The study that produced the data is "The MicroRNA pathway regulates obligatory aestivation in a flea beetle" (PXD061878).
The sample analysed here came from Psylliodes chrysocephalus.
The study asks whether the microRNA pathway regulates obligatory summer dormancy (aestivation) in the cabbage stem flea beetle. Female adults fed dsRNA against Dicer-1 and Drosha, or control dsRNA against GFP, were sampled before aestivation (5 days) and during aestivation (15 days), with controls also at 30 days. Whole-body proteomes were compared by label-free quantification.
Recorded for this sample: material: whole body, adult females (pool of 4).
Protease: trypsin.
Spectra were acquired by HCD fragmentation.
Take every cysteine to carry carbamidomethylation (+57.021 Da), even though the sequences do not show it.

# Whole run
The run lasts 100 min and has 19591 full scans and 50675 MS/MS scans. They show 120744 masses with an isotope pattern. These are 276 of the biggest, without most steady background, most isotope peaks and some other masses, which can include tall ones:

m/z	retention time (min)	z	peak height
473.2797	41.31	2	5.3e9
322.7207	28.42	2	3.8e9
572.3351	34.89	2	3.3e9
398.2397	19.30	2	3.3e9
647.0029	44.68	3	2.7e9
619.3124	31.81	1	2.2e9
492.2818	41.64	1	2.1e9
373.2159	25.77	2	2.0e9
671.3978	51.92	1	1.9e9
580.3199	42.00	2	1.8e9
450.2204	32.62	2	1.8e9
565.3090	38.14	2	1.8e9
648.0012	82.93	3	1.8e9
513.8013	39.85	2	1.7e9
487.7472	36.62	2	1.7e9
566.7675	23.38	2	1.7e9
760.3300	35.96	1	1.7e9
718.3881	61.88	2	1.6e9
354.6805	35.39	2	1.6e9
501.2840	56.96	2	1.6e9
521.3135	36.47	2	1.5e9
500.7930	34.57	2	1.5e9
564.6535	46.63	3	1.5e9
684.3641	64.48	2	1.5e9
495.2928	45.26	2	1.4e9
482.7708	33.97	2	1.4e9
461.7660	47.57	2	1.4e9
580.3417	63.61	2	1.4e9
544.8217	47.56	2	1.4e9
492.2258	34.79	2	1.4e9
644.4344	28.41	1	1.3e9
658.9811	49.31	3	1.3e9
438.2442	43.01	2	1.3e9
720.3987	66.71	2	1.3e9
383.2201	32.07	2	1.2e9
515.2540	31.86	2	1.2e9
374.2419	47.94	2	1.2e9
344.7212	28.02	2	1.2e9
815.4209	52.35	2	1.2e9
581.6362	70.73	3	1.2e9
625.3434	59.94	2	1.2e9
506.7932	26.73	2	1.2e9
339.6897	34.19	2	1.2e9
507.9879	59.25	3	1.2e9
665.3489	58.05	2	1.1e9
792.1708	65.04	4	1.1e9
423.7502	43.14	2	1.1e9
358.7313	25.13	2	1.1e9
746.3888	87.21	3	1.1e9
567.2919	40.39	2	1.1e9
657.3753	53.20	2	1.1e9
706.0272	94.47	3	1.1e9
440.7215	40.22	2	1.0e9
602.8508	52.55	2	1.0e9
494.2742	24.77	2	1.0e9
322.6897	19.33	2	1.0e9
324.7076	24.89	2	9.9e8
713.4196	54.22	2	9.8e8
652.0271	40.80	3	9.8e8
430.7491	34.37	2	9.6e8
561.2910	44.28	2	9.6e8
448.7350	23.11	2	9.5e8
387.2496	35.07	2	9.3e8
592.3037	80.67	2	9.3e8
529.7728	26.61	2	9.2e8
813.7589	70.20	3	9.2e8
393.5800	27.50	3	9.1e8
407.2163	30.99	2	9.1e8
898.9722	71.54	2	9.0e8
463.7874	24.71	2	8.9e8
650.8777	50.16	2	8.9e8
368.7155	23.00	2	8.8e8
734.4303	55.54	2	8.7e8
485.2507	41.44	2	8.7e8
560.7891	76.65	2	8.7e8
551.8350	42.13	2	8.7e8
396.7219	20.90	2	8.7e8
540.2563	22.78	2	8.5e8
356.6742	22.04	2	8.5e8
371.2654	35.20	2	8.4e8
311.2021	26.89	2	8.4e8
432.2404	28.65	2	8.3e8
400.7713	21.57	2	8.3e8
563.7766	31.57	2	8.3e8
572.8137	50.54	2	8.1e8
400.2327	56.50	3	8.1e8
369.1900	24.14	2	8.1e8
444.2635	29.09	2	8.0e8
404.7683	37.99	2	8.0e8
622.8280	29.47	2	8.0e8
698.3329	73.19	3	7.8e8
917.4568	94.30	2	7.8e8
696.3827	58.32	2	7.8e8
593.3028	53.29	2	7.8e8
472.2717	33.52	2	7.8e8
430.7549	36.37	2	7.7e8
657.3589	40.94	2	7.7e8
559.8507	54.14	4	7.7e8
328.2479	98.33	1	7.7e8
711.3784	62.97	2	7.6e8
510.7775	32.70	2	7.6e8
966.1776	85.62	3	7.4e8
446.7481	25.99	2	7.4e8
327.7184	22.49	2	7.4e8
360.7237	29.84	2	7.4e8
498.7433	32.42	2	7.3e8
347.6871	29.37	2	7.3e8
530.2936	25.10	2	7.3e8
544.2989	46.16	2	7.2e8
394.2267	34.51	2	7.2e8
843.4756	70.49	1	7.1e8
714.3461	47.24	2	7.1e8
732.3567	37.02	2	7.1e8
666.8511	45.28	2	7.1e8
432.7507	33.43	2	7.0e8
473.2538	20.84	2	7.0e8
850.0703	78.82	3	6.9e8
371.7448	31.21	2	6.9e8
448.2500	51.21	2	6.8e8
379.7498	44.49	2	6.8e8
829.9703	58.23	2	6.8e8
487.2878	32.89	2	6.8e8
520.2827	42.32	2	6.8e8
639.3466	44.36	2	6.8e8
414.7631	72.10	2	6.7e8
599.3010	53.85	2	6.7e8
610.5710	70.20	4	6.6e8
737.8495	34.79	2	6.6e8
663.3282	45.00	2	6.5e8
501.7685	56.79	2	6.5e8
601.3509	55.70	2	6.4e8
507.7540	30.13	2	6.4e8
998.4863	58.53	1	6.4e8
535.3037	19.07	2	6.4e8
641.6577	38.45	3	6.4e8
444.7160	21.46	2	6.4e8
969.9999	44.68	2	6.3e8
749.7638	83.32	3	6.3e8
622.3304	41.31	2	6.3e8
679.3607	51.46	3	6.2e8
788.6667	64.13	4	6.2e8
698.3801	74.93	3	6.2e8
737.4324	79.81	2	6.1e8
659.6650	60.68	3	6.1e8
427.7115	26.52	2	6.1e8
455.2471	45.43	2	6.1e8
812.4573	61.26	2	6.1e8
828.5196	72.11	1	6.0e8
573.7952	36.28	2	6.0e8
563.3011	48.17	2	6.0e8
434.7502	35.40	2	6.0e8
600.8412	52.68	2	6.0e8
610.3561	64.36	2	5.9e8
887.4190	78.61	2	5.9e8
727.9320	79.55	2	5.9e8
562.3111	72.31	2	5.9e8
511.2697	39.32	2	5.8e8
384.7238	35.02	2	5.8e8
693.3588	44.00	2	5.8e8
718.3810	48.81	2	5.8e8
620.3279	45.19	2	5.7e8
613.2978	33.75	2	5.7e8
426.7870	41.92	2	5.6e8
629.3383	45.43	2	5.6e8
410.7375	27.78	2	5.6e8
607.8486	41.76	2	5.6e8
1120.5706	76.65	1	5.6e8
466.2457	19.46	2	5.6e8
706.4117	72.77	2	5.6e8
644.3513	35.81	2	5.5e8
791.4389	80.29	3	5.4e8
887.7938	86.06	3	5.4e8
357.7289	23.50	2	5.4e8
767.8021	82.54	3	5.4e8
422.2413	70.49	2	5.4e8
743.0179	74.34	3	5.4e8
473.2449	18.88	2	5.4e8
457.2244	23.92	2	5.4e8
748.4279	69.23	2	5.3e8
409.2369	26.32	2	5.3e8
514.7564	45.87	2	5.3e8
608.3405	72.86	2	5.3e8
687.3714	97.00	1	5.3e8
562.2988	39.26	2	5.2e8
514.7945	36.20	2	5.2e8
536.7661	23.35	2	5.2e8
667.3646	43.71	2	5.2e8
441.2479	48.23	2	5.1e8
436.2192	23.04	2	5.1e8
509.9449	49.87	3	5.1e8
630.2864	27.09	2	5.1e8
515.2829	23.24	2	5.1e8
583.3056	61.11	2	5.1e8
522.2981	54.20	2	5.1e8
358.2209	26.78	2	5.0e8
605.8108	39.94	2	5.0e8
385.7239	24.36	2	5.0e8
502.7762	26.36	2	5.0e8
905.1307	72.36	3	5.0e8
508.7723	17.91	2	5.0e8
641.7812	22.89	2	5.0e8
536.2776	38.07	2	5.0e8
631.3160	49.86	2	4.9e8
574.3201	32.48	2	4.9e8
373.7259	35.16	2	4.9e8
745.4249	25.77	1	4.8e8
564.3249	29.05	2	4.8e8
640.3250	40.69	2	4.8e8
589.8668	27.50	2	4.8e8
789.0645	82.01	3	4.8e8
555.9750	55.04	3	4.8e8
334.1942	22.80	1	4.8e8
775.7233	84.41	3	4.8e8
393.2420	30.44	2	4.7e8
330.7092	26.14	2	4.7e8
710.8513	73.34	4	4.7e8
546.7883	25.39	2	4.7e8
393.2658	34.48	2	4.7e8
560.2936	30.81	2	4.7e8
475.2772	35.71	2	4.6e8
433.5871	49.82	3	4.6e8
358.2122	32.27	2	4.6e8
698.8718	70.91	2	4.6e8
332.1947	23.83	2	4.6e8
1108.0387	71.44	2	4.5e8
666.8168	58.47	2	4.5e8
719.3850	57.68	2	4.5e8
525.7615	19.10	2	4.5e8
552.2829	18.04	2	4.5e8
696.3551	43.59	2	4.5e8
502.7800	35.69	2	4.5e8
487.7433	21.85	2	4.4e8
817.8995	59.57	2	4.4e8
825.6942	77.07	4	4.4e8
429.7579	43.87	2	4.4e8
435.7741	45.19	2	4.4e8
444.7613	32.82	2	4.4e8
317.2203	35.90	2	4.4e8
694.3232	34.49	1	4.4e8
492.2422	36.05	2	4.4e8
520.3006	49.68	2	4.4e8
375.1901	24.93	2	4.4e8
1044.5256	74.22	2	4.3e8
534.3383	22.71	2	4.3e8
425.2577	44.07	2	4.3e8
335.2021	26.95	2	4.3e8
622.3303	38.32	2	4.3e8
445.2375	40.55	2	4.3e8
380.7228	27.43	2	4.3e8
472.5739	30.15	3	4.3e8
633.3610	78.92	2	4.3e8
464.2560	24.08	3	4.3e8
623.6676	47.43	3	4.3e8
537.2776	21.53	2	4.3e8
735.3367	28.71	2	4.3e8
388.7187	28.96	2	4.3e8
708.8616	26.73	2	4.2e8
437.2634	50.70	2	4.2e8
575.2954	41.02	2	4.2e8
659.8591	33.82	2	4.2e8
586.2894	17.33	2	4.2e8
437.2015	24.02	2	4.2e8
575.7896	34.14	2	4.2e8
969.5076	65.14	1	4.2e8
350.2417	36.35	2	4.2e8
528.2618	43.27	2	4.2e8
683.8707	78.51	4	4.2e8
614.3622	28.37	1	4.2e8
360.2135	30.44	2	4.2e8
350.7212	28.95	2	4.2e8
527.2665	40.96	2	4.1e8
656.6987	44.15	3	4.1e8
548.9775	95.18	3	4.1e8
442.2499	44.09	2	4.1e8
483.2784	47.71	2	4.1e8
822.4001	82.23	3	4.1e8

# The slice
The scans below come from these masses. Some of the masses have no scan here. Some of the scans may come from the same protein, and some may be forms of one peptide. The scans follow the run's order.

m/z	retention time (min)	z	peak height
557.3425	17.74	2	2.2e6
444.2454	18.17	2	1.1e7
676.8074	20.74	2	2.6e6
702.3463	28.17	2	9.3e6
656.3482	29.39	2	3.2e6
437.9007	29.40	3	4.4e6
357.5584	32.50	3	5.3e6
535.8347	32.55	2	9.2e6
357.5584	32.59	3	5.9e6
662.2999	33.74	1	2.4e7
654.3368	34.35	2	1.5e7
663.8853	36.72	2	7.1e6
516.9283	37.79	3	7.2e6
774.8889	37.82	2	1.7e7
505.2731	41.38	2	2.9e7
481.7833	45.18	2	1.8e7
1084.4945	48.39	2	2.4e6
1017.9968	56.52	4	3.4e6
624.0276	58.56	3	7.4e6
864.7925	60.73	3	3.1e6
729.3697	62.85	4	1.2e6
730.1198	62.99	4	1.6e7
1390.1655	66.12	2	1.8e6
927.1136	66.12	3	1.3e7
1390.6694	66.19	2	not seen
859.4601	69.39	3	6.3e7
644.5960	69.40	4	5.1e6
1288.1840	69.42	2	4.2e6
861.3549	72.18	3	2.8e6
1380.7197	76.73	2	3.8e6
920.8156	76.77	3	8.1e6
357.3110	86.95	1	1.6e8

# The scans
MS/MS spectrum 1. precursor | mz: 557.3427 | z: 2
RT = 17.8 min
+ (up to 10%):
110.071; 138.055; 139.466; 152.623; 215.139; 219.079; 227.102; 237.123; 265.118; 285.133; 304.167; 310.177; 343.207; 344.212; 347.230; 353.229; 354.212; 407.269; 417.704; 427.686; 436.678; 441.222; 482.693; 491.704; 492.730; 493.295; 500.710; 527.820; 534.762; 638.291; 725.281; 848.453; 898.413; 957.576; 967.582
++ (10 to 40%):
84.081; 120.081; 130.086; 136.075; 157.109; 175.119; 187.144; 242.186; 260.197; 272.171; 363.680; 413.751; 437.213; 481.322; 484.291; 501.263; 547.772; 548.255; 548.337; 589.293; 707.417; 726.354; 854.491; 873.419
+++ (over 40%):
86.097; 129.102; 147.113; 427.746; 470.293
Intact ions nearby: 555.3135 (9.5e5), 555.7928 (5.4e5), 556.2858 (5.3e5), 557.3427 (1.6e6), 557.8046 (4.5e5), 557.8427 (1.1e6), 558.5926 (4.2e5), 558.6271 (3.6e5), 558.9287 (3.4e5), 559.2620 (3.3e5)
Ranked matches:
* RPVKPEFIK (confidence 99%)
Source protein: Obscurin (PSYICH_LOCUS8494, A0A9P0GAI6)
Fragment matches:
imm K-NH3: 84.081
imm L/I: 86.097
imm F: 120.081
y1-H2O: 129.102
y1-NH3: 130.086
y1: 147.113
y2-H2O: 242.186
y2: 260.197
b3: 353.229
b6²⁺: 354.212
y3: 407.269
b7²⁺: 427.746
y8-H2O²⁺: 470.293
b4: 481.322
b8²⁺: 484.291
precursor-H2O²⁺: 548.337
b6: 707.417
b7: 854.491
y8: 957.576
b8: 967.582

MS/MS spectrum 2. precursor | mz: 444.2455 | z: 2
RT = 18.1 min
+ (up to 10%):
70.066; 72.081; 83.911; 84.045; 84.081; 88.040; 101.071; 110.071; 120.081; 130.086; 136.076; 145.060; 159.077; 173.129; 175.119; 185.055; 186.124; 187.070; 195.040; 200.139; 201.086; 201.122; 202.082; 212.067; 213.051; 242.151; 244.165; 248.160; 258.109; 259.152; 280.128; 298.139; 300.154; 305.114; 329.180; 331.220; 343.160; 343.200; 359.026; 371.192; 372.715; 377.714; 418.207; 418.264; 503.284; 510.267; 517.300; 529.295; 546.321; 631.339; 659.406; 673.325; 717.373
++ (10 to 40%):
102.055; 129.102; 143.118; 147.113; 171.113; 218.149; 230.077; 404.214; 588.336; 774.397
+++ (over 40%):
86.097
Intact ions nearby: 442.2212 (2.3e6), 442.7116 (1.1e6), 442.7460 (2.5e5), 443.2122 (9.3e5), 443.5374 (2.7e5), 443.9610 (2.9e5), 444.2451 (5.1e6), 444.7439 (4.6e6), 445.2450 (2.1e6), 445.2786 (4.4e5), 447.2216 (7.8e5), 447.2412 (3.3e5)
Ranked matches:
* LGEAIGEAK (confidence 99%)
Source protein: Obscurin (PSYICH_LOCUS8494, A0A9P0GAI6)
Fragment matches:
imm E-H2O: 84.045
imm K-NH3: 84.081
imm L/I: 86.097
imm E: 102.055
y1-H2O: 129.102
y1-NH3: 130.086
a2: 143.118
y1: 147.113
int. GE-CO: 159.077
b2: 171.113
int. GE: 187.070
y2-H2O: 200.139
int. EA: 201.086
y2-NH3: 201.122
y2: 218.149
int. AIG: 242.151
int. GEA: 258.109
y5²⁺: 259.152
b3: 300.154
y3-H2O: 329.180
b4: 371.192
y4: 404.214
y5: 517.300
y6: 588.336
y7: 717.373
y8: 774.397

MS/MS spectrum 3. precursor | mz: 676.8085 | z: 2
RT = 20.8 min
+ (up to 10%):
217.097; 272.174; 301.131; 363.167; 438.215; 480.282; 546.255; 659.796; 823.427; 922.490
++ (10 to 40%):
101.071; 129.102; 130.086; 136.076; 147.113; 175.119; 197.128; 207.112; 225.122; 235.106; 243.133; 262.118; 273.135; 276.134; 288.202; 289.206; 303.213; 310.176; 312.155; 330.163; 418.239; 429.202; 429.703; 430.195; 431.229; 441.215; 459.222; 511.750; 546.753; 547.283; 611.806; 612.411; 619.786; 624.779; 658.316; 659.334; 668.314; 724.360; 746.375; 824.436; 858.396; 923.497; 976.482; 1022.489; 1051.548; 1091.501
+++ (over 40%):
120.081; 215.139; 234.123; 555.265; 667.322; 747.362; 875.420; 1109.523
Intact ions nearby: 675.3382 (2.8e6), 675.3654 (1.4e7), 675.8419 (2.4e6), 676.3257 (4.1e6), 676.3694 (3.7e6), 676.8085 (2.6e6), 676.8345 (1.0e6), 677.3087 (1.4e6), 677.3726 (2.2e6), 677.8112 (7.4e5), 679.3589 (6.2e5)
Ranked matches:
* NFDTEHEGIYK (confidence 99%)
Source protein: Obscurin (PSYICH_LOCUS8494, A0A9P0GAI6)
Fragment matches:
imm F: 120.081
y1-H2O: 129.102
y1-NH3: 130.086
imm Y: 136.076
y1: 147.113
a2: 234.123
b2: 262.118
y2: 310.176
y7-NH3²⁺: 429.703
y7²⁺: 438.215
y4: 480.282
y9²⁺: 546.255
y9²⁺ isotope: 546.753
y10²⁺: 619.786
y6: 746.375
y7-NH3: 858.396
y7: 875.420
y8: 976.482
y9: 1091.501
Looks chimeric with: ELSFQAEEDRK, 2+, precursor 676.33. Ions: b2 243.133, y2 303.213, b3 330.163, y3 418.239, y4 547.283, y6 747.362, y8 1022.489, y9 1109.523

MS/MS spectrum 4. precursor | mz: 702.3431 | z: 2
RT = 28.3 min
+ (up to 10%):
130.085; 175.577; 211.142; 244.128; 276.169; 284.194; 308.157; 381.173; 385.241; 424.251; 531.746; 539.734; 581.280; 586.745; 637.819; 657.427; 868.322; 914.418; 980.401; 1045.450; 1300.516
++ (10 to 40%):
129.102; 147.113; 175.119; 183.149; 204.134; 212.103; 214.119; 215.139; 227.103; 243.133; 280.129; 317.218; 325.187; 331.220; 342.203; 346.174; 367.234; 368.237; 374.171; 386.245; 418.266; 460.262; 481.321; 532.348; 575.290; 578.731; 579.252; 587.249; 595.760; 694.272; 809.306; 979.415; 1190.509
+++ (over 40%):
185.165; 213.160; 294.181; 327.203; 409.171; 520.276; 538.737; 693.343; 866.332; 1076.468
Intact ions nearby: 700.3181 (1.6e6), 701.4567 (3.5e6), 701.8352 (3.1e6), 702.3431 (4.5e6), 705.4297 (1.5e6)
Ranked matches:
* IVNPLGDDCSQGK at M+1 (confidence 90%)
Source protein: Obscurin (PSYICH_LOCUS8494, A0A9P0GAI6)
Fragment matches:
y1-H2O: 129.102
y1-NH3: 130.085
y1: 147.113
int. PL-CO: 183.149
a2: 185.165
y2: 204.134
int. PL: 211.142
int. NP: 212.103
b2: 213.160
int. VN: 214.119
int. NPL: 325.187
b3: 327.203
b4: 424.251
y10²⁺: 538.737
y5: 579.252
y11-NH3²⁺: 587.249
y11²⁺: 595.760
y7: 809.306
y8: 866.332
y9: 979.415
y10: 1076.468
y11: 1190.509

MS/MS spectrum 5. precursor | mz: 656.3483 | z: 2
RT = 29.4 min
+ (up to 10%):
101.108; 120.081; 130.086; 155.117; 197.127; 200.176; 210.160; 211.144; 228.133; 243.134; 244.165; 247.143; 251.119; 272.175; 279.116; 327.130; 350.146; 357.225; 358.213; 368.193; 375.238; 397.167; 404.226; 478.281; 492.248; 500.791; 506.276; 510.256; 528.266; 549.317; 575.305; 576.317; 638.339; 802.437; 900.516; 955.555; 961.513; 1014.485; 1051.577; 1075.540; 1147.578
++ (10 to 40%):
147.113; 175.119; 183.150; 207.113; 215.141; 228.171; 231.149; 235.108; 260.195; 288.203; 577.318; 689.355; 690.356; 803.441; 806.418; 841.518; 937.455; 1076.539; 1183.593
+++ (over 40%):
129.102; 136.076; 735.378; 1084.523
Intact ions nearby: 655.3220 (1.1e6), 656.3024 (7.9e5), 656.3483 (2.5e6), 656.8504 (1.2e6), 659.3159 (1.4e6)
Ranked matches:
* KVFMAPSFTQR (confidence 99%)
Source protein: Obscurin (PSYICH_LOCUS8494, A0A9P0GAI6)
Fragment matches:
a1: 101.108
imm F: 120.081
y1: 175.119
a2: 200.176
int. SF-CO: 207.113
b2-H2O: 210.160
b2-NH3: 211.144
b2: 228.171
int. SF: 235.108
int. VF: 247.143
int. FM-CO: 251.119
int. FM: 279.116
b3-H2O: 357.225
b3-NH3: 358.213
y6²⁺: 368.193
b3: 375.238
y3: 404.226
a4: 478.281
b4: 506.276
b5: 577.318
y6: 735.378
y7: 806.418
y8: 937.455
y9: 1084.523
y10: 1183.593

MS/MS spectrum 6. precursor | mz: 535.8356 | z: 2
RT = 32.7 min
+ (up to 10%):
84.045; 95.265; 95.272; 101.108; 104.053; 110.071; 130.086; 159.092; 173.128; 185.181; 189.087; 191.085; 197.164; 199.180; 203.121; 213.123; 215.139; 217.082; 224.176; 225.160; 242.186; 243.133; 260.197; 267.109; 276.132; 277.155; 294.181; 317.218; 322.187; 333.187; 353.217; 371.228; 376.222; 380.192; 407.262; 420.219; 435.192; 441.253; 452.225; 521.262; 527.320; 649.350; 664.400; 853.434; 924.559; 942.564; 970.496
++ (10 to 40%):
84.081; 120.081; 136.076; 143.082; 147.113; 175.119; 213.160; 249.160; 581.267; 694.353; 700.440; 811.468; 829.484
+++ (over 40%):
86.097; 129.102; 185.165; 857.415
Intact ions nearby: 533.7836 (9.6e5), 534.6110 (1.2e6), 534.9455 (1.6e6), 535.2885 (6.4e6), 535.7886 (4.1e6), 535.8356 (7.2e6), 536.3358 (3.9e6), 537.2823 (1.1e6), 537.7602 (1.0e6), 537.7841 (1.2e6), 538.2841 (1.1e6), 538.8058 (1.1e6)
Ranked matches:
* KIEPPVFLK (confidence 99%)
Source protein: Obscurin (PSYICH_LOCUS8494, A0A9P0GAI6)
Fragment matches:
imm E-H2O: 84.045
imm K-NH3: 84.081
imm L/I: 86.097
a1: 101.108
imm F: 120.081
y1-H2O: 129.102
y1-NH3: 130.086
y1: 147.113
b2-H2O: 224.176
b2-NH3: 225.160
b2: 242.186
y2: 260.197
int. PPV: 294.181
b3-H2O: 353.217
b3: 371.228
y3: 407.262
int. PPVF: 441.253
precursor-NH3²⁺: 527.320
b6: 664.400
y6: 700.440
b7: 811.468
y7: 829.484
b8: 924.559
y8: 942.564
Looks chimeric with: VIYLENYR, 2+, precursor 535.29. Ions: y1 175.119, b2 213.160, b3 376.222, y3 452.225, y4 581.267, y5 694.353, y6 857.415, y7 970.496

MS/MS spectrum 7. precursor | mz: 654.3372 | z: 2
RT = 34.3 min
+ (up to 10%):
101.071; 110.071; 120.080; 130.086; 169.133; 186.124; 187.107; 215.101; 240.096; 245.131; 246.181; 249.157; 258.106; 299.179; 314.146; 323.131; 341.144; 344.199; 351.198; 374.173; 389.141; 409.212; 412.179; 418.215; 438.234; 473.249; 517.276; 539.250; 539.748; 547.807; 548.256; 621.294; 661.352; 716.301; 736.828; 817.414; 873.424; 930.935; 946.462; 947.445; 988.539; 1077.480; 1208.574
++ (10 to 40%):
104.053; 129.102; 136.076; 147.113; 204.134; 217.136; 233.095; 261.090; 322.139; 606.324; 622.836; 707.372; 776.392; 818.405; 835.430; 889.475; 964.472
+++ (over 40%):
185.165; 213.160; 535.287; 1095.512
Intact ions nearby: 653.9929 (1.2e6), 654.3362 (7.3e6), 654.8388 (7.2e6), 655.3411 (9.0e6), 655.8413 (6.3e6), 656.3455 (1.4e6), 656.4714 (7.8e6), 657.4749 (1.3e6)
Ranked matches:
* VLMEQTAPSFGK (confidence 99%)
Source protein: Obscurin (PSYICH_LOCUS8494, A0A9P0GAI6)
Fragment matches:
imm Q: 101.071
imm M: 104.053
imm F: 120.080
y1-H2O: 129.102
y1-NH3: 130.086
y1: 147.113
a2: 185.165
y2-H2O: 186.124
y2-NH3: 187.107
y2: 204.134
b2: 213.160
int. LM-CO: 217.136
int. ME-CO: 233.095
int. EQ-H2O: 240.096
int. LM: 245.131
int. EQ: 258.106
int. ME: 261.090
b3: 344.199
int. LME: 374.173
y8-H2O²⁺: 409.212
y8²⁺: 418.215
y4: 438.234
y5-H2O: 517.276
y5: 535.287
y10-H2O²⁺: 539.250
y10-NH3²⁺: 539.748
y10²⁺: 548.256
y6: 606.324
y7: 707.372
y8-H2O: 817.414
y8-NH3: 818.405
y8: 835.430
y9-H2O: 946.462
y9-NH3: 947.445
y9: 964.472
y10: 1095.512

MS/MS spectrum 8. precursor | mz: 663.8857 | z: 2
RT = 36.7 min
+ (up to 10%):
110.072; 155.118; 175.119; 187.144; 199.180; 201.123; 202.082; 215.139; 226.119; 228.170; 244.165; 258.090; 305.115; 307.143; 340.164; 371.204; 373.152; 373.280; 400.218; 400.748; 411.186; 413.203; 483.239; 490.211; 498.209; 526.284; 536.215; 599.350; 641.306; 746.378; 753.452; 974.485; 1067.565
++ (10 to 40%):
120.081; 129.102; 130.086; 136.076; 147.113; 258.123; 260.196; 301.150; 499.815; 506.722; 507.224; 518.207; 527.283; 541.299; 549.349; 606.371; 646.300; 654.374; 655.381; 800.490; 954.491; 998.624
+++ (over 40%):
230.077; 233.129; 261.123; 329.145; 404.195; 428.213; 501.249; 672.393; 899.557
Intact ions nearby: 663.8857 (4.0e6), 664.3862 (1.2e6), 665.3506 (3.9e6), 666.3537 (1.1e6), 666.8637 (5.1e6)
Ranked matches:
* DNVVVKPSDLIK (confidence 99%)
Source protein: Obscurin (PSYICH_LOCUS8494, A0A9P0GAI6)
Fragment matches:
y1-H2O: 129.102
y1-NH3: 130.086
y1: 147.113
a2: 202.082
int. VK: 228.170
b2: 230.077
y2: 260.196
a3: 301.150
b3: 329.145
y3: 373.280
a4: 400.218
y7²⁺: 400.748
b4-NH3: 411.186
int. PSDL: 413.203
b4: 428.213
y9²⁺: 499.815
int. PSDLI: 526.284
b5: 527.283
y10²⁺: 549.349
y11²⁺: 606.371
y6-H2O: 654.374
b6: 655.381
y6: 672.393
y7: 800.490
y8: 899.557
b9: 954.491
y9: 998.624
b10: 1067.565

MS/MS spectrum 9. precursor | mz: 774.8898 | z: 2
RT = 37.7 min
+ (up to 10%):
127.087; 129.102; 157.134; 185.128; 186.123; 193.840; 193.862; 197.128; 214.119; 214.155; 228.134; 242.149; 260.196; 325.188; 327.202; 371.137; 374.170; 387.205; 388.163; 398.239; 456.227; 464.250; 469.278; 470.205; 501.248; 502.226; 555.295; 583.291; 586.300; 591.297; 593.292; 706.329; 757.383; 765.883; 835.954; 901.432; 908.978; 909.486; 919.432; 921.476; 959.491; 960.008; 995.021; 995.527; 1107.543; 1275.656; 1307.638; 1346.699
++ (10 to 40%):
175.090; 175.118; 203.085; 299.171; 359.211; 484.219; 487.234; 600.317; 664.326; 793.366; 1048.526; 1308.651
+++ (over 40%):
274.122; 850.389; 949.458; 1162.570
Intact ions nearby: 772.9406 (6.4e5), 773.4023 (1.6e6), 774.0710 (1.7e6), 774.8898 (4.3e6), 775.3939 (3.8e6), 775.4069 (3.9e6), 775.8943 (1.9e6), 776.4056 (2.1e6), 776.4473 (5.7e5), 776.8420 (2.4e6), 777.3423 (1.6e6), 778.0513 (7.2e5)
Ranked matches:
* AMAINVVGEAETTSR (confidence 99%)
Source protein: Obscurin (PSYICH_LOCUS8494, A0A9P0GAI6)
Fragment matches:
int. AI-CO: 157.134
a2: 175.090
y1: 175.118
int. AI: 185.128
int. NV-CO: 186.123
b2: 203.085
int. NV: 214.119
int. IN: 228.134
b3: 274.122
int. AIN: 299.171
int. INV: 327.202
a4: 359.211
b4: 387.205
int. AINV: 398.239
y4: 464.250
b5-NH3: 484.219
b5: 501.248
b6-NH3: 583.291
y5: 593.292
b6: 600.317
y6: 664.326
precursor-H2O²⁺: 765.883
y7: 793.366
y8: 850.389
y9: 949.458
y10: 1048.526
y11: 1162.570
y12: 1275.656
y13: 1346.699

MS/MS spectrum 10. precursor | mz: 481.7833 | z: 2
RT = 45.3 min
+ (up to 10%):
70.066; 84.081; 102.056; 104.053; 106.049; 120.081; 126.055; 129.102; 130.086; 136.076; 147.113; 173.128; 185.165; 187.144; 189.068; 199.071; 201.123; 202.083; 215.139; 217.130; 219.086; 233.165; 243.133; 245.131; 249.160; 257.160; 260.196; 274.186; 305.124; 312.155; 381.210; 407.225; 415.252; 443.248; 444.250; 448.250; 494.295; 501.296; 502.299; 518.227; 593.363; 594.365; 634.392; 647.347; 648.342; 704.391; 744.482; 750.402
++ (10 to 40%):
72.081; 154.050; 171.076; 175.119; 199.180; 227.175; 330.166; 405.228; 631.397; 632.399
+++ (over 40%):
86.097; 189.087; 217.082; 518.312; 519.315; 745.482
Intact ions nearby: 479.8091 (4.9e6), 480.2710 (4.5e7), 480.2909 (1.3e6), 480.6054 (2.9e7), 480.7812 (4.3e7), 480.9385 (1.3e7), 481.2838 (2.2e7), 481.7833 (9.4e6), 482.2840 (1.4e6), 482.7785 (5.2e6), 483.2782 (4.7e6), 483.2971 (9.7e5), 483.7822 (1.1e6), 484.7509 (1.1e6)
Ranked matches:
* SELILMVR at M+2 (confidence 99%)
Source protein: Obscurin (PSYICH_LOCUS8494, A0A9P0GAI6)
Fragment matches:
imm V: 72.081
imm L/I: 86.097
imm E: 102.056
imm M: 104.053
y1: 175.119
a2: 189.087
b2-H2O: 199.071
int. LI-CO: 199.180
int. EL-CO: 215.139
b2: 217.082
int. LI: 227.175
int. EL: 243.133
int. LM: 245.131
y2-NH3: 257.160
y2: 274.186
b3-H2O: 312.155
b3: 330.166
y3: 405.228
a4: 415.252
b4: 443.248
y4: 518.312
y4 isotope: 519.315
y5: 631.397
y5 isotope: 632.399
y6: 744.482
y6 isotope: 745.482

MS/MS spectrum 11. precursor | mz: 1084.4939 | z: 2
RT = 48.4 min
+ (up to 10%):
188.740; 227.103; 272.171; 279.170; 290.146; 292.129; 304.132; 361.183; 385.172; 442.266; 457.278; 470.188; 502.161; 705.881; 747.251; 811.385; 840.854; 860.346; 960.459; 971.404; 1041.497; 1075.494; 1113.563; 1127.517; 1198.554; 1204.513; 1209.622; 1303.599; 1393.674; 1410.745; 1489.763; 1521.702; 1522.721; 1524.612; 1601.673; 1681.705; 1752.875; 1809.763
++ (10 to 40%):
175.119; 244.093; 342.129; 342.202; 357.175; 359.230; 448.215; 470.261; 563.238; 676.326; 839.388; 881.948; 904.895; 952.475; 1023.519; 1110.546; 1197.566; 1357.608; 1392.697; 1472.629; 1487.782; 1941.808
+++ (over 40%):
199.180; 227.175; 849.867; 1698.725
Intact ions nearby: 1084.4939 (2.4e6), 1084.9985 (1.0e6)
Ranked matches:
* IIDQPEDCSSALYLDSADR (confidence 99%)
Source protein: Obscurin (PSYICH_LOCUS8494, A0A9P0GAI6)
Fragment matches:
y1: 175.119
a2: 199.180
int. PE: 227.103
b2: 227.175
int. DQ: 244.093
y2: 290.146
int. PED: 342.129
b3: 342.202
int. IDQ: 357.175
y3: 361.183
a4: 442.266
y4: 448.215
int. DQPE: 470.188
b4: 470.261
int. PEDC: 502.161
y5: 563.238
y6: 676.326
b7: 811.385
y7: 839.388
y15-H2O²⁺: 840.854
y15²⁺: 849.867
y16-H2O²⁺: 904.895
y8: 952.475
b8: 971.404
y9: 1023.519
precursor-H2O²⁺: 1075.494
y10: 1110.546
y11: 1197.566
y12: 1357.608
y13: 1472.629
y14: 1601.673
y15-NH3: 1681.705
y15: 1698.725
y16-NH3: 1809.763
y17: 1941.808

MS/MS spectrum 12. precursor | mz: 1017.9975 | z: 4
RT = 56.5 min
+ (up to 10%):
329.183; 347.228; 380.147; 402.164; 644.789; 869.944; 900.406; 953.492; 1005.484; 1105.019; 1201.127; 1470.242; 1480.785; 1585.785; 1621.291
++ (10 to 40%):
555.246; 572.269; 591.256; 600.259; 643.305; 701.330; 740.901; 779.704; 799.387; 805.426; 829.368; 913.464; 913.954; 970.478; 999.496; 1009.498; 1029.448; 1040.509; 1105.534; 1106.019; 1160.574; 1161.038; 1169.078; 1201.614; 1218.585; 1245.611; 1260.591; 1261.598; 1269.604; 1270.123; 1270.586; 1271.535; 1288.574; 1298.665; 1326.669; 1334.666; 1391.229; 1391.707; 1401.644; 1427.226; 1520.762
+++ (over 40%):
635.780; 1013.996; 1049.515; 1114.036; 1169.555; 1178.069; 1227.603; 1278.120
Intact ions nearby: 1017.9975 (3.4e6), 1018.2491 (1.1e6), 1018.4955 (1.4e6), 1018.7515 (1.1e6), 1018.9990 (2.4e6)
Ranked matches:
* AVASNEAGEAETSALLTVQEASNSEEPEERPQFLHSIK (confidence 99%)
Source protein: Obscurin (PSYICH_LOCUS8494, A0A9P0GAI6)
Fragment matches:
b4: 329.183
y3: 347.228
int. ASNE: 402.164
b6-NH3: 555.246
b6: 572.269
b7: 643.305
y12²⁺: 740.901
y13²⁺: 805.426
b9: 829.368
y14²⁺: 869.944
b10: 900.406
y15²⁺: 913.464
y16²⁺: 970.478
y17-NH3²⁺: 1005.484
y17²⁺: 1013.996
b11: 1029.448
y18-H2O²⁺: 1040.509
y18²⁺: 1049.515
y19-H2O²⁺: 1105.019
y19-NH3²⁺: 1105.534
y19²⁺: 1114.036
y20-NH3²⁺: 1169.555
y20²⁺: 1178.069
y21-H2O²⁺: 1218.585
y21²⁺: 1227.603
y22-NH3²⁺: 1269.604
b36³⁺: 1270.586
b14-NH3: 1271.535
y22²⁺: 1278.120
b14: 1288.574
y23²⁺: 1334.666
b15: 1401.644
y26²⁺: 1470.242
y12: 1480.785
y27²⁺: 1520.762

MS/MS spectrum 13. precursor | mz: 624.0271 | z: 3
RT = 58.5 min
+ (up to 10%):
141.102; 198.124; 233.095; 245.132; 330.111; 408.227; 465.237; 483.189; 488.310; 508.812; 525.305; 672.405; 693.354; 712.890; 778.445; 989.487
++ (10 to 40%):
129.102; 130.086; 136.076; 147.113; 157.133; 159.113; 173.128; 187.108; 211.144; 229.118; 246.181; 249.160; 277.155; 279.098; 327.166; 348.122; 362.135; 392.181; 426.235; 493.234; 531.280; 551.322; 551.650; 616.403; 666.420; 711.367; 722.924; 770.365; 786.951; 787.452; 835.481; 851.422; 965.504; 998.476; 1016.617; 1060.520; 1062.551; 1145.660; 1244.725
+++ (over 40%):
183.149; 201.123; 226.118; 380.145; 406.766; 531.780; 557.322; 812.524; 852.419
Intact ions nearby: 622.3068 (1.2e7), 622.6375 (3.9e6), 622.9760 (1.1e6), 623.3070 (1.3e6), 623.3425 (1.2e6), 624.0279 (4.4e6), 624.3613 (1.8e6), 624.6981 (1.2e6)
Ranked matches:
* LSPQTVVEGFPVKLEVK (confidence 99%)
Source protein: Obscurin (PSYICH_LOCUS8494, A0A9P0GAI6)
Fragment matches:
y1-H2O: 129.102
y1-NH3: 130.086
y1: 147.113
a2: 173.128
b2: 201.123
y2: 246.181
int. PQT: 327.166
y7²⁺: 406.766
b4-H2O: 408.227
b4: 426.235
y4: 488.310
y9²⁺: 508.812
int. PQTVV: 525.305
y15³⁺: 557.322
y5: 616.403
int. PVKLEV: 666.420
y12²⁺: 672.405
y13²⁺: 722.924
y14-NH3²⁺: 778.445
y14²⁺: 786.951
y14²⁺ isotope: 787.452
y7: 812.524
y15²⁺: 835.481
y9: 1016.617
y10: 1145.660
y11: 1244.725

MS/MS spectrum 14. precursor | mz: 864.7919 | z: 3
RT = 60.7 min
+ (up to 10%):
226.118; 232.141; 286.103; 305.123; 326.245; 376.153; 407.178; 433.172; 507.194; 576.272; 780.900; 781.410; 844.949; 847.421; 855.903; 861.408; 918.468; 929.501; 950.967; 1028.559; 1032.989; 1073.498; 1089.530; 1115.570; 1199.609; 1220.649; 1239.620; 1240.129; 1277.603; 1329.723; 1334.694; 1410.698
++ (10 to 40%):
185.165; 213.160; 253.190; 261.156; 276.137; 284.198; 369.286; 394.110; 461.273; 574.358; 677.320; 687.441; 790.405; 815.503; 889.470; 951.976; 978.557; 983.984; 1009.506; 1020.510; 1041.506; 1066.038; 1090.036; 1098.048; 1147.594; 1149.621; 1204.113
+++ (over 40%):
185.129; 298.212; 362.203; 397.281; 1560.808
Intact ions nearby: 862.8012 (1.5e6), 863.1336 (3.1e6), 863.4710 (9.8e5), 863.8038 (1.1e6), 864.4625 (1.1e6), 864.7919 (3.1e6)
Ranked matches:
* IALVIDMM(+15.99)KPENAGNYQLLVTNK at M+1 (confidence 80%)
* IALVIDM(+15.99)MKPENAGNYQLLVTNK at M+1 (confidence 15%)
The fragments leave the site open.
Source protein: Obscurin (PSYICH_LOCUS8494, A0A9P0GAI6)
Fragment matches for the leading candidate:
b2: 185.129
int. LV-CO: 185.165
int. LV: 213.160
y2: 261.156
int. M(+15.99)K: 276.137
int. ALV: 284.198
b3: 298.212
int. LVI: 326.245
y3: 362.203
a4: 369.286
int. DMM(+15.99): 394.110
b4: 397.281
int. MM(+15.99)K: 407.178
y4: 461.273
int. IDMM(+15.99): 507.194
y5: 574.358
y6: 687.441
y14²⁺: 780.900
y7: 815.503
y15²⁺: 844.949
y16²⁺: 918.468
y8: 978.557
y17²⁺: 983.984
b18²⁺: 1009.506
y18-NH3²⁺: 1032.989
y18²⁺: 1041.506
b19²⁺: 1066.038
y19-NH3²⁺: 1089.530
y19-NH3²⁺ isotope: 1090.036
y19²⁺: 1098.048
b20²⁺: 1115.570
y20²⁺: 1147.594
y10: 1149.621
y21²⁺: 1204.113
y11: 1220.649
y22²⁺: 1239.620
y22²⁺ isotope: 1240.129
y12: 1334.694
y14: 1560.808

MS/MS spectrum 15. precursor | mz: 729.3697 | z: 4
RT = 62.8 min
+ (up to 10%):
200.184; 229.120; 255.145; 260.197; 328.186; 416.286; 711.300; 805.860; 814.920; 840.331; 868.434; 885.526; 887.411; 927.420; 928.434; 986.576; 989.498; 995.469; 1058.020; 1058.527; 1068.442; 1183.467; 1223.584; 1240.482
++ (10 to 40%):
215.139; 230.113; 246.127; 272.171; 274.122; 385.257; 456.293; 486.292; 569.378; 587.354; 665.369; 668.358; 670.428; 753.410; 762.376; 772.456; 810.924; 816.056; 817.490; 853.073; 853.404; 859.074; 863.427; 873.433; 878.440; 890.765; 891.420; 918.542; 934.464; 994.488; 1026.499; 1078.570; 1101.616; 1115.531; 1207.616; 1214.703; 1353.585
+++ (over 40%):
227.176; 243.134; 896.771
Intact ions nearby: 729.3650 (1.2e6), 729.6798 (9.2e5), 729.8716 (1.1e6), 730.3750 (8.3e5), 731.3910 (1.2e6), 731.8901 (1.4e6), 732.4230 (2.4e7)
Ranked matches:
* IILESEDHEIDDGLKECTFTLAIPR (confidence 99%)
Source protein: Obscurin (PSYICH_LOCUS8494, A0A9P0GAI6)
Fragment matches:
int. TL: 215.139
b2: 227.176
int. ID: 229.120
int. LE: 243.134
y2-NH3: 255.145
y2: 272.171
y3: 385.257
y4: 456.293
y5: 569.378
y11²⁺: 668.358
y6: 670.428
y13²⁺: 753.410
y14²⁺: 810.924
y21³⁺: 816.056
y7: 817.490
y22³⁺: 859.074
y15²⁺: 868.434
y23³⁺: 896.771
y8: 918.542
y24³⁺: 934.464
y17²⁺: 989.498
y18²⁺: 1058.020
y18²⁺ isotope: 1058.527
y9: 1078.570
y19²⁺: 1115.531
y10: 1207.616
y21²⁺: 1223.584

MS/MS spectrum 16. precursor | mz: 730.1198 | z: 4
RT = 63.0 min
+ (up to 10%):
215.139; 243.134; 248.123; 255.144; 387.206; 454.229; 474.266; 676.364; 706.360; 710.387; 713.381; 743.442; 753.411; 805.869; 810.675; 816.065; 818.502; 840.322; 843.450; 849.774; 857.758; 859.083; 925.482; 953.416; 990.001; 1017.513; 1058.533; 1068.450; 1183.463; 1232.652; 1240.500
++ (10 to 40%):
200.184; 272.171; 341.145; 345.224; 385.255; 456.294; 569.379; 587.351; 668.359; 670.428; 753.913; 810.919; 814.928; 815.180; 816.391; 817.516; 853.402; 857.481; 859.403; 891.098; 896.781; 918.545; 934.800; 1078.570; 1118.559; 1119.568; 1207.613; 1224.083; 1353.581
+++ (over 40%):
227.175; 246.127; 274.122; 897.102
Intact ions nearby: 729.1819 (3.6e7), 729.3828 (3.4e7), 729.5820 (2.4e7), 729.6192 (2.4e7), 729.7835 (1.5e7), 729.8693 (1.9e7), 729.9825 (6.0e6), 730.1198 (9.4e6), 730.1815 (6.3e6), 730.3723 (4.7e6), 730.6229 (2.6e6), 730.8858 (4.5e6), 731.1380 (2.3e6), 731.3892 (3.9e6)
Ranked matches:
* IILESEDHEIDDGLKECTFTLAIPR at M+3 (confidence 99%)
Source protein: Obscurin (PSYICH_LOCUS8494, A0A9P0GAI6)
Fragment matches:
b2: 227.175
y2-NH3: 255.144
y2: 272.171
y3: 385.255
y4: 456.294
y5: 569.379
y11²⁺: 668.359
y6: 670.428
y13²⁺: 753.411
y13²⁺ isotope: 753.913
y14²⁺: 810.919
y21³⁺: 816.065
y22³⁺: 859.083
y8: 918.545
y9: 1078.570
y10: 1207.613

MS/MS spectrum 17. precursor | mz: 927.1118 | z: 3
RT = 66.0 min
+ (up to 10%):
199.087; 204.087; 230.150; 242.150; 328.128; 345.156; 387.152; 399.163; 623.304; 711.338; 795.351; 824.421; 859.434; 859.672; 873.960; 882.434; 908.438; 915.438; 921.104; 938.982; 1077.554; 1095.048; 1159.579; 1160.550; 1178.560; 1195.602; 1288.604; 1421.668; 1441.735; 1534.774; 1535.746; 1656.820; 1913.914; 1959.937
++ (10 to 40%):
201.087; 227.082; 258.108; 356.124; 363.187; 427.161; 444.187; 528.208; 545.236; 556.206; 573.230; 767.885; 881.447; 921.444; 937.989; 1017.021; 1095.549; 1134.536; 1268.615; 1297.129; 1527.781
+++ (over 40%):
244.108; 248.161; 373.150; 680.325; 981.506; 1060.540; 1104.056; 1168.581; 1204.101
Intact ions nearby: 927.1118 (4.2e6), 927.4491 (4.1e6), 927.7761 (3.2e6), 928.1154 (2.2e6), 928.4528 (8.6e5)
Ranked matches:
* WGEAESSASLNILMRPEIDGPYDTK (confidence 99%)
Source protein: Obscurin (PSYICH_LOCUS8494, A0A9P0GAI6)
Fragment matches:
int. EA: 201.087
y2-H2O: 230.150
b2: 244.108
y2: 248.161
int. GEA: 258.108
a3: 345.156
y3: 363.187
b3: 373.150
int. GEAE: 387.152
b4: 444.187
a5: 545.236
b5: 573.230
y5: 623.304
y6: 680.325
y12²⁺: 711.338
y13²⁺: 767.885
y7: 795.351
y14²⁺: 824.421
y15²⁺: 881.447
y8: 908.438
precursor-H2O³⁺: 921.104
precursor-NH3³⁺: 921.444
y16²⁺: 937.989
y17²⁺: 981.506
y18²⁺: 1017.021
y19²⁺: 1060.540
y20-H2O²⁺: 1095.048
y20-NH3²⁺: 1095.549
y20²⁺: 1104.056
y10: 1134.536
y21-H2O²⁺: 1159.579
y21²⁺: 1168.581
y22²⁺: 1204.101
y23²⁺: 1268.615
y24-NH3²⁺: 1288.604
y24²⁺: 1297.129
y12: 1421.668

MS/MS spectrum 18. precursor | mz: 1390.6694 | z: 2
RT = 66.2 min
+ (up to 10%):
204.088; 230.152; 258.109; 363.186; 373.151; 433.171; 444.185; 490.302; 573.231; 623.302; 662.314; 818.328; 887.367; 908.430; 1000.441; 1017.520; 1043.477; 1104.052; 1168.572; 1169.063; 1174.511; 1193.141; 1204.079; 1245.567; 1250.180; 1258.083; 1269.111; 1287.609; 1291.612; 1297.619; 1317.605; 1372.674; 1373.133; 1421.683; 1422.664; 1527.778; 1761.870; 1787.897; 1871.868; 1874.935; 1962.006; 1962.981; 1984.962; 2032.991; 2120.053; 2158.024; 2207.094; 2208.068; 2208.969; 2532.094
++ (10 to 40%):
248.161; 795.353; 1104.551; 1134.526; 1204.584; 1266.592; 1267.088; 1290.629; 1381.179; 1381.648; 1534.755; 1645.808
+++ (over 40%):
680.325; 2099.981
Ranked matches:
* WGEAESSASLNILMRPEIDGPYDTK at M+1 (confidence 99%)
Source protein: Obscurin (PSYICH_LOCUS8494, A0A9P0GAI6)
Fragment matches:
y2-H2O: 230.152
y2: 248.161
int. GEA: 258.109
y3: 363.186
b3: 373.151
int. DGPY: 433.171
b4: 444.185
b5: 573.231
y5: 623.302
y6-H2O: 662.314
y6: 680.325
y7: 795.353
b8: 818.328
b9-H2O: 887.367
y8: 908.430
b10-H2O: 1000.441
y20²⁺: 1104.052
y20²⁺ isotope: 1104.551
y10: 1134.526
y21²⁺: 1168.572
y22²⁺: 1204.079
y22²⁺ isotope: 1204.584
b12: 1245.567
b23-NH3²⁺: 1258.083
b23²⁺: 1266.592
b23²⁺ isotope: 1267.088
y11: 1290.629
precursor-H2O²⁺: 1381.179
precursor-NH3²⁺: 1381.648
y12: 1421.683
y13: 1534.755
b15: 1645.808
y15: 1761.870
b17: 1871.868
y16: 1874.935
y17: 1962.006
b18: 1984.962
b19: 2099.981
y19: 2120.053
y20: 2207.094

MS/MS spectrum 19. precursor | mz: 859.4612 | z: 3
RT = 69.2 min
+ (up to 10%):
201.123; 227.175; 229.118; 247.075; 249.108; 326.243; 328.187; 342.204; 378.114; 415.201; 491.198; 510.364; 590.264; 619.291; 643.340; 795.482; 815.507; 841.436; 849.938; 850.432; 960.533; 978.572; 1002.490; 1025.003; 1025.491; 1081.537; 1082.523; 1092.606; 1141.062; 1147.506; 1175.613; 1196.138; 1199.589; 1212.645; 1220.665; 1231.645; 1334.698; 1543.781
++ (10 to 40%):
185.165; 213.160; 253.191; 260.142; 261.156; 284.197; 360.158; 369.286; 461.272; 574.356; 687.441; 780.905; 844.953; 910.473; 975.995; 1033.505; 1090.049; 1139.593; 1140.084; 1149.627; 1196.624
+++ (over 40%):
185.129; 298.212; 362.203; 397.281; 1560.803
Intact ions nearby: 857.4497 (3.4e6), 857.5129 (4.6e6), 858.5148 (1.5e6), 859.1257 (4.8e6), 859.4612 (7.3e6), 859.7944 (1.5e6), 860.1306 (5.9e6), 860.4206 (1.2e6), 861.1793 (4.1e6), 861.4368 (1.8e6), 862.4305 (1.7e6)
Ranked matches:
* IALVIDMMKPENAGNYQLLVTNK at M+1 (confidence 99%)
Source protein: Obscurin (PSYICH_LOCUS8494, A0A9P0GAI6)
Fragment matches:
b2: 185.129
int. LV-CO: 185.165
int. VT: 201.123
int. LV: 213.160
int. LL: 227.175
int. ID: 229.118
int. DM: 247.075
int. MK: 260.142
y2: 261.156
int. ALV: 284.197
b3: 298.212
int. LVI: 326.243
int. VID: 328.187
int. IDM: 360.158
y3: 362.203
a4: 369.286
int. DMM: 378.114
b4: 397.281
y4: 461.272
int. IDMM: 491.198
b5: 510.364
y5: 574.356
y6: 687.441
y14²⁺: 780.905
y7: 815.507
y15²⁺: 844.953
y16²⁺: 910.473
y17²⁺: 975.995
y18²⁺: 1033.505
y19-NH3²⁺: 1081.537
y19²⁺: 1090.049
y9: 1092.606
y20²⁺: 1139.593
y10: 1149.627
y11: 1220.665
y22²⁺: 1231.645
y12: 1334.698
y14-NH3: 1543.781
y14: 1560.803

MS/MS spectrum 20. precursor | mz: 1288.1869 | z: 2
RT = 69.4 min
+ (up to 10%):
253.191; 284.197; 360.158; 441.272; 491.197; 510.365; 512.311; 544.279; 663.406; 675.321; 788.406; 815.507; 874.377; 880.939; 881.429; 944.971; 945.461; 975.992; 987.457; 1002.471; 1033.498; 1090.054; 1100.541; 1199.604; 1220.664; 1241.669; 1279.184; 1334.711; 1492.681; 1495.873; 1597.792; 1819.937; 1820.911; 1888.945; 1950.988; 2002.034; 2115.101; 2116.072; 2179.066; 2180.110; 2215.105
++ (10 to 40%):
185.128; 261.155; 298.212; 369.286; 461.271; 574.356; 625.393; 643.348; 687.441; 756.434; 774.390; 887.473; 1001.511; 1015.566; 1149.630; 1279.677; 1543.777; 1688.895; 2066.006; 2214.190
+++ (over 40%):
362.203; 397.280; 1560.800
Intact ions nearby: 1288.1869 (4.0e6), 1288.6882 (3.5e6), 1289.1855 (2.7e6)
Ranked matches:
* IALVIDMMKPENAGNYQLLVTNK (confidence 99%)
Source protein: Obscurin (PSYICH_LOCUS8494, A0A9P0GAI6)
Fragment matches:
b2: 185.128
y2: 261.155
int. ALV: 284.197
b3: 298.212
int. IDM: 360.158
y3: 362.203
a4: 369.286
b4: 397.280
int. LVID: 441.272
y4: 461.271
int. IDMM: 491.197
b5: 510.365
y5: 574.356
b6: 625.393
y6: 687.441
b7: 756.434
y7: 815.507
b16²⁺: 880.939
b8: 887.473
b17²⁺: 944.971
y17²⁺: 975.992
b18²⁺: 1001.511
b9: 1015.566
y18²⁺: 1033.498
y19²⁺: 1090.054
y10: 1149.630
y11: 1220.664
b11: 1241.669
precursor-H2O²⁺: 1279.184
precursor-NH3²⁺: 1279.677
y12: 1334.711
y14-NH3: 1543.777
y14: 1560.800
b15: 1597.792
y15: 1688.895
y16: 1819.937
b17: 1888.945
y17: 1950.988
b18: 2002.034
y18: 2066.006
b19: 2115.101

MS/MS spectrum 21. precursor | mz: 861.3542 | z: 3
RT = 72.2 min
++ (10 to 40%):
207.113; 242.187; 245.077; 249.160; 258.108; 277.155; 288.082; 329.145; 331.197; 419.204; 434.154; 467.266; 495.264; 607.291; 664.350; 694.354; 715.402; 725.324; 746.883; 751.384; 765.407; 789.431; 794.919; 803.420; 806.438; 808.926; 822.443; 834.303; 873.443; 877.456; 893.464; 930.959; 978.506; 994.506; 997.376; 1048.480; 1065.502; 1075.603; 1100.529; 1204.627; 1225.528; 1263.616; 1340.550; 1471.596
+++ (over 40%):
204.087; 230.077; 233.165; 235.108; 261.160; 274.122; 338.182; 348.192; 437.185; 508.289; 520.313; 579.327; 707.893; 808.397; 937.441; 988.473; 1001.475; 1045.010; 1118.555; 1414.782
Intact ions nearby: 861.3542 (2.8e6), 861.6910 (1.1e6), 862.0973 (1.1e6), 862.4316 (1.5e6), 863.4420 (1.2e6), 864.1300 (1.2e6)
Ranked matches:
* DGDLCCLYIMDCQENDAGIYR at M+1 (confidence 99%)
Source protein: Obscurin (PSYICH_LOCUS8494, A0A9P0GAI6)
Fragment matches:
b3: 288.082
y2: 338.182
int. LCC: 434.154
int. CLY: 437.185
y4: 508.289
y5: 579.327
y6: 694.354
y7: 808.397
b7: 834.303
y8: 937.441
b8: 997.376
y9-NH3: 1048.480
y9: 1065.502
y10: 1225.528
y11: 1340.550
y12: 1471.596

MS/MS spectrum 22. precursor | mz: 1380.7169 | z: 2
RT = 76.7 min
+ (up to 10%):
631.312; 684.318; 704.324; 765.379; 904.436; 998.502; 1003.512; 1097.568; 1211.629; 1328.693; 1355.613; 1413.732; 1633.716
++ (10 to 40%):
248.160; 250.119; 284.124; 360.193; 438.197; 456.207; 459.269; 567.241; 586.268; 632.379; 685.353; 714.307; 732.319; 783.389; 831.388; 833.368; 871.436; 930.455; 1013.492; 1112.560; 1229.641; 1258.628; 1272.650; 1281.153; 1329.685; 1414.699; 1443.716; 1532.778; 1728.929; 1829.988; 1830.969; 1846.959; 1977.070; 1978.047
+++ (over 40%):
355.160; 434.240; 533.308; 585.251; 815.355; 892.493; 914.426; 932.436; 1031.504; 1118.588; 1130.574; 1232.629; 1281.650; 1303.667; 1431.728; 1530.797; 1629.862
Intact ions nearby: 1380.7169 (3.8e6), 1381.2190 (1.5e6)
Ranked matches:
* VVPGEATEFTVVVQANPEPYVVWTK at M+1 (confidence 99%)
Source protein: Obscurin (PSYICH_LOCUS8494, A0A9P0GAI6)
Fragment matches:
y2: 248.160
int. PGE: 284.124
int. PGEA: 355.160
int. PYV: 360.193
y3: 434.240
int. NPEP: 438.197
int. PGEAT: 456.207
y4: 533.308
int. PGEATE: 585.251
y5: 632.379
int. PEPYVV: 685.353
b8-H2O: 765.379
b8: 783.389
y7: 892.493
b9: 930.455
a10: 1003.512
b10-H2O: 1013.492
b10: 1031.504
b11-H2O: 1112.560
y9: 1118.588
b11: 1130.574
b12-H2O: 1211.629
b12: 1229.641
y10: 1232.629
y23²⁺: 1281.153
y23²⁺ isotope: 1281.650
y11: 1303.667
y12-NH3: 1414.699
y12: 1431.728
y13: 1530.797
y14: 1629.862
y15: 1728.929
y16: 1829.988

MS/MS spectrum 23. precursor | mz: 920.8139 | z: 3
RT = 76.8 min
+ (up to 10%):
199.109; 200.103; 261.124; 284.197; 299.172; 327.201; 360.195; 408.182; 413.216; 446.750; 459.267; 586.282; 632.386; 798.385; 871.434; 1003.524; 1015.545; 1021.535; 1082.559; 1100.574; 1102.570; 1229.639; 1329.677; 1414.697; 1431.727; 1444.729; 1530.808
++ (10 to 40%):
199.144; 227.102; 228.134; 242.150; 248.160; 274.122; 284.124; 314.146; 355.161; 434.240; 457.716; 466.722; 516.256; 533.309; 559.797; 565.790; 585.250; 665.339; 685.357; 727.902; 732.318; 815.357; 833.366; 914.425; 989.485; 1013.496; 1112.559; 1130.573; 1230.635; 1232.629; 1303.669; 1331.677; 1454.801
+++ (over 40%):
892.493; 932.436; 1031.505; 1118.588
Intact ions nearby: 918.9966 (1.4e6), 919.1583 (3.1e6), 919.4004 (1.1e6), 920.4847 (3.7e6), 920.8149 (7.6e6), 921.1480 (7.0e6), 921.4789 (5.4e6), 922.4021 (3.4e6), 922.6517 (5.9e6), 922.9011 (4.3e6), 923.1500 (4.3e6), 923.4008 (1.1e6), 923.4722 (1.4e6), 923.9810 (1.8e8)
Ranked matches:
* VVPGEATEFTVVVQANPEPYVVWTK at M+1 (confidence 99%)
Source protein: Obscurin (PSYICH_LOCUS8494, A0A9P0GAI6)
Fragment matches:
int. PE-CO: 199.109
b2: 199.144
int. QA: 200.103
int. PE: 227.102
int. VQ: 228.134
y2: 248.160
int. PY: 261.124
int. PGE: 284.124
int. VQA: 299.172
int. QAN: 314.146
int. VVQ: 327.201
int. PGEA: 355.161
int. VQAN: 413.216
y3: 434.240
y7²⁺: 446.750
y4: 533.309
y9²⁺: 559.797
int. PGEATE: 585.250
int. PEPYVV: 685.357
y7: 892.493
y8-H2O: 1003.524
b10-H2O: 1013.496
y8: 1021.535
b10: 1031.505
y9-H2O: 1100.574
a11: 1102.570
b11-H2O: 1112.559
y9: 1118.588
b11: 1130.573
b12: 1229.639
b12 isotope: 1230.635
y10: 1232.629
y11: 1303.669
y12-NH3: 1414.697
y12: 1431.727
y13: 1530.808

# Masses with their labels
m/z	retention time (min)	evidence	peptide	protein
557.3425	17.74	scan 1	RPVKPEFIK	Obscurin (A0A9P0GAI6)
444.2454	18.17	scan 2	LGEAIGEAK	Obscurin (A0A9P0GAI6)
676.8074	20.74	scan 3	NFDTEHEGIYK	Obscurin (A0A9P0GAI6)
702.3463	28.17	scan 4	IVNPLGDDCSQGK at M+1	Obscurin (A0A9P0GAI6)
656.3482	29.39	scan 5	KVFMAPSFTQR	Obscurin (A0A9P0GAI6)
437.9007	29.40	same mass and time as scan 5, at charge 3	KVFMAPSFTQR	Obscurin (A0A9P0GAI6)
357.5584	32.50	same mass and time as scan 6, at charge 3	KIEPPVFLK	Obscurin (A0A9P0GAI6)
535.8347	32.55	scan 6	KIEPPVFLK	Obscurin (A0A9P0GAI6)
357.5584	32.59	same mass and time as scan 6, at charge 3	KIEPPVFLK	Obscurin (A0A9P0GAI6)
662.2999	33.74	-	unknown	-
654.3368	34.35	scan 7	VLMEQTAPSFGK	Obscurin (A0A9P0GAI6)
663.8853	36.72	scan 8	DNVVVKPSDLIK	Obscurin (A0A9P0GAI6)
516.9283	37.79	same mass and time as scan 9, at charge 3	AMAINVVGEAETTSR	Obscurin (A0A9P0GAI6)
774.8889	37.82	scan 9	AMAINVVGEAETTSR	Obscurin (A0A9P0GAI6)
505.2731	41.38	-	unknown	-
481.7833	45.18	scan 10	SELILMVR at M+2	Obscurin (A0A9P0GAI6)
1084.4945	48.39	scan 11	IIDQPEDCSSALYLDSADR	Obscurin (A0A9P0GAI6)
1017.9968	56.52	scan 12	AVASNEAGEAETSALLTVQEASNSEEPEERPQFLHSIK	Obscurin (A0A9P0GAI6)
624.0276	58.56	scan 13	LSPQTVVEGFPVKLEVK	Obscurin (A0A9P0GAI6)
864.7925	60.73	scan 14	IALVIDMM(+15.99)KPENAGNYQLLVTNK at M+1 (site uncertain)	Obscurin (A0A9P0GAI6)
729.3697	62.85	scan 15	IILESEDHEIDDGLKECTFTLAIPR	Obscurin (A0A9P0GAI6)
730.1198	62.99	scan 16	IILESEDHEIDDGLKECTFTLAIPR at M+3	Obscurin (A0A9P0GAI6)
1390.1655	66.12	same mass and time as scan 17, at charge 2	WGEAESSASLNILMRPEIDGPYDTK	Obscurin (A0A9P0GAI6)
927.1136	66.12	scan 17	WGEAESSASLNILMRPEIDGPYDTK	Obscurin (A0A9P0GAI6)
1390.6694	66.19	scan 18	WGEAESSASLNILMRPEIDGPYDTK at M+1	Obscurin (A0A9P0GAI6)
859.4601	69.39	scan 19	IALVIDMMKPENAGNYQLLVTNK at M+1	Obscurin (A0A9P0GAI6)
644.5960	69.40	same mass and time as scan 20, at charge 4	IALVIDMMKPENAGNYQLLVTNK	Obscurin (A0A9P0GAI6)
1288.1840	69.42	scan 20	IALVIDMMKPENAGNYQLLVTNK	Obscurin (A0A9P0GAI6)
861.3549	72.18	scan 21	DGDLCCLYIMDCQENDAGIYR at M+1	Obscurin (A0A9P0GAI6)
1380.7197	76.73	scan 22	VVPGEATEFTVVVQANPEPYVVWTK at M+1	Obscurin (A0A9P0GAI6)
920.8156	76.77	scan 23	VVPGEATEFTVVVQANPEPYVVWTK at M+1	Obscurin (A0A9P0GAI6)
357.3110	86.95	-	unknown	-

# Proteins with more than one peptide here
- Scans 1, 2, 3, 4, 5, 6, 7, 8, 9, 10, 11, 12, 13, 14, 15, 16, 17, 18, 19, 20, 21, 22 and 23: 18 peptides of Obscurin (PSYICH_LOCUS8494, A0A9P0GAI6). These scans cover residues 1829-1853, 1870-1931, 1995-2002, 2044-2081, 2232-2263, 2269-2277, 2279-2295, 2322-2340, 2349-2386, 2453-2465, 2470-2480, 2526-2546 and 2573-2581 of its 4074 residues.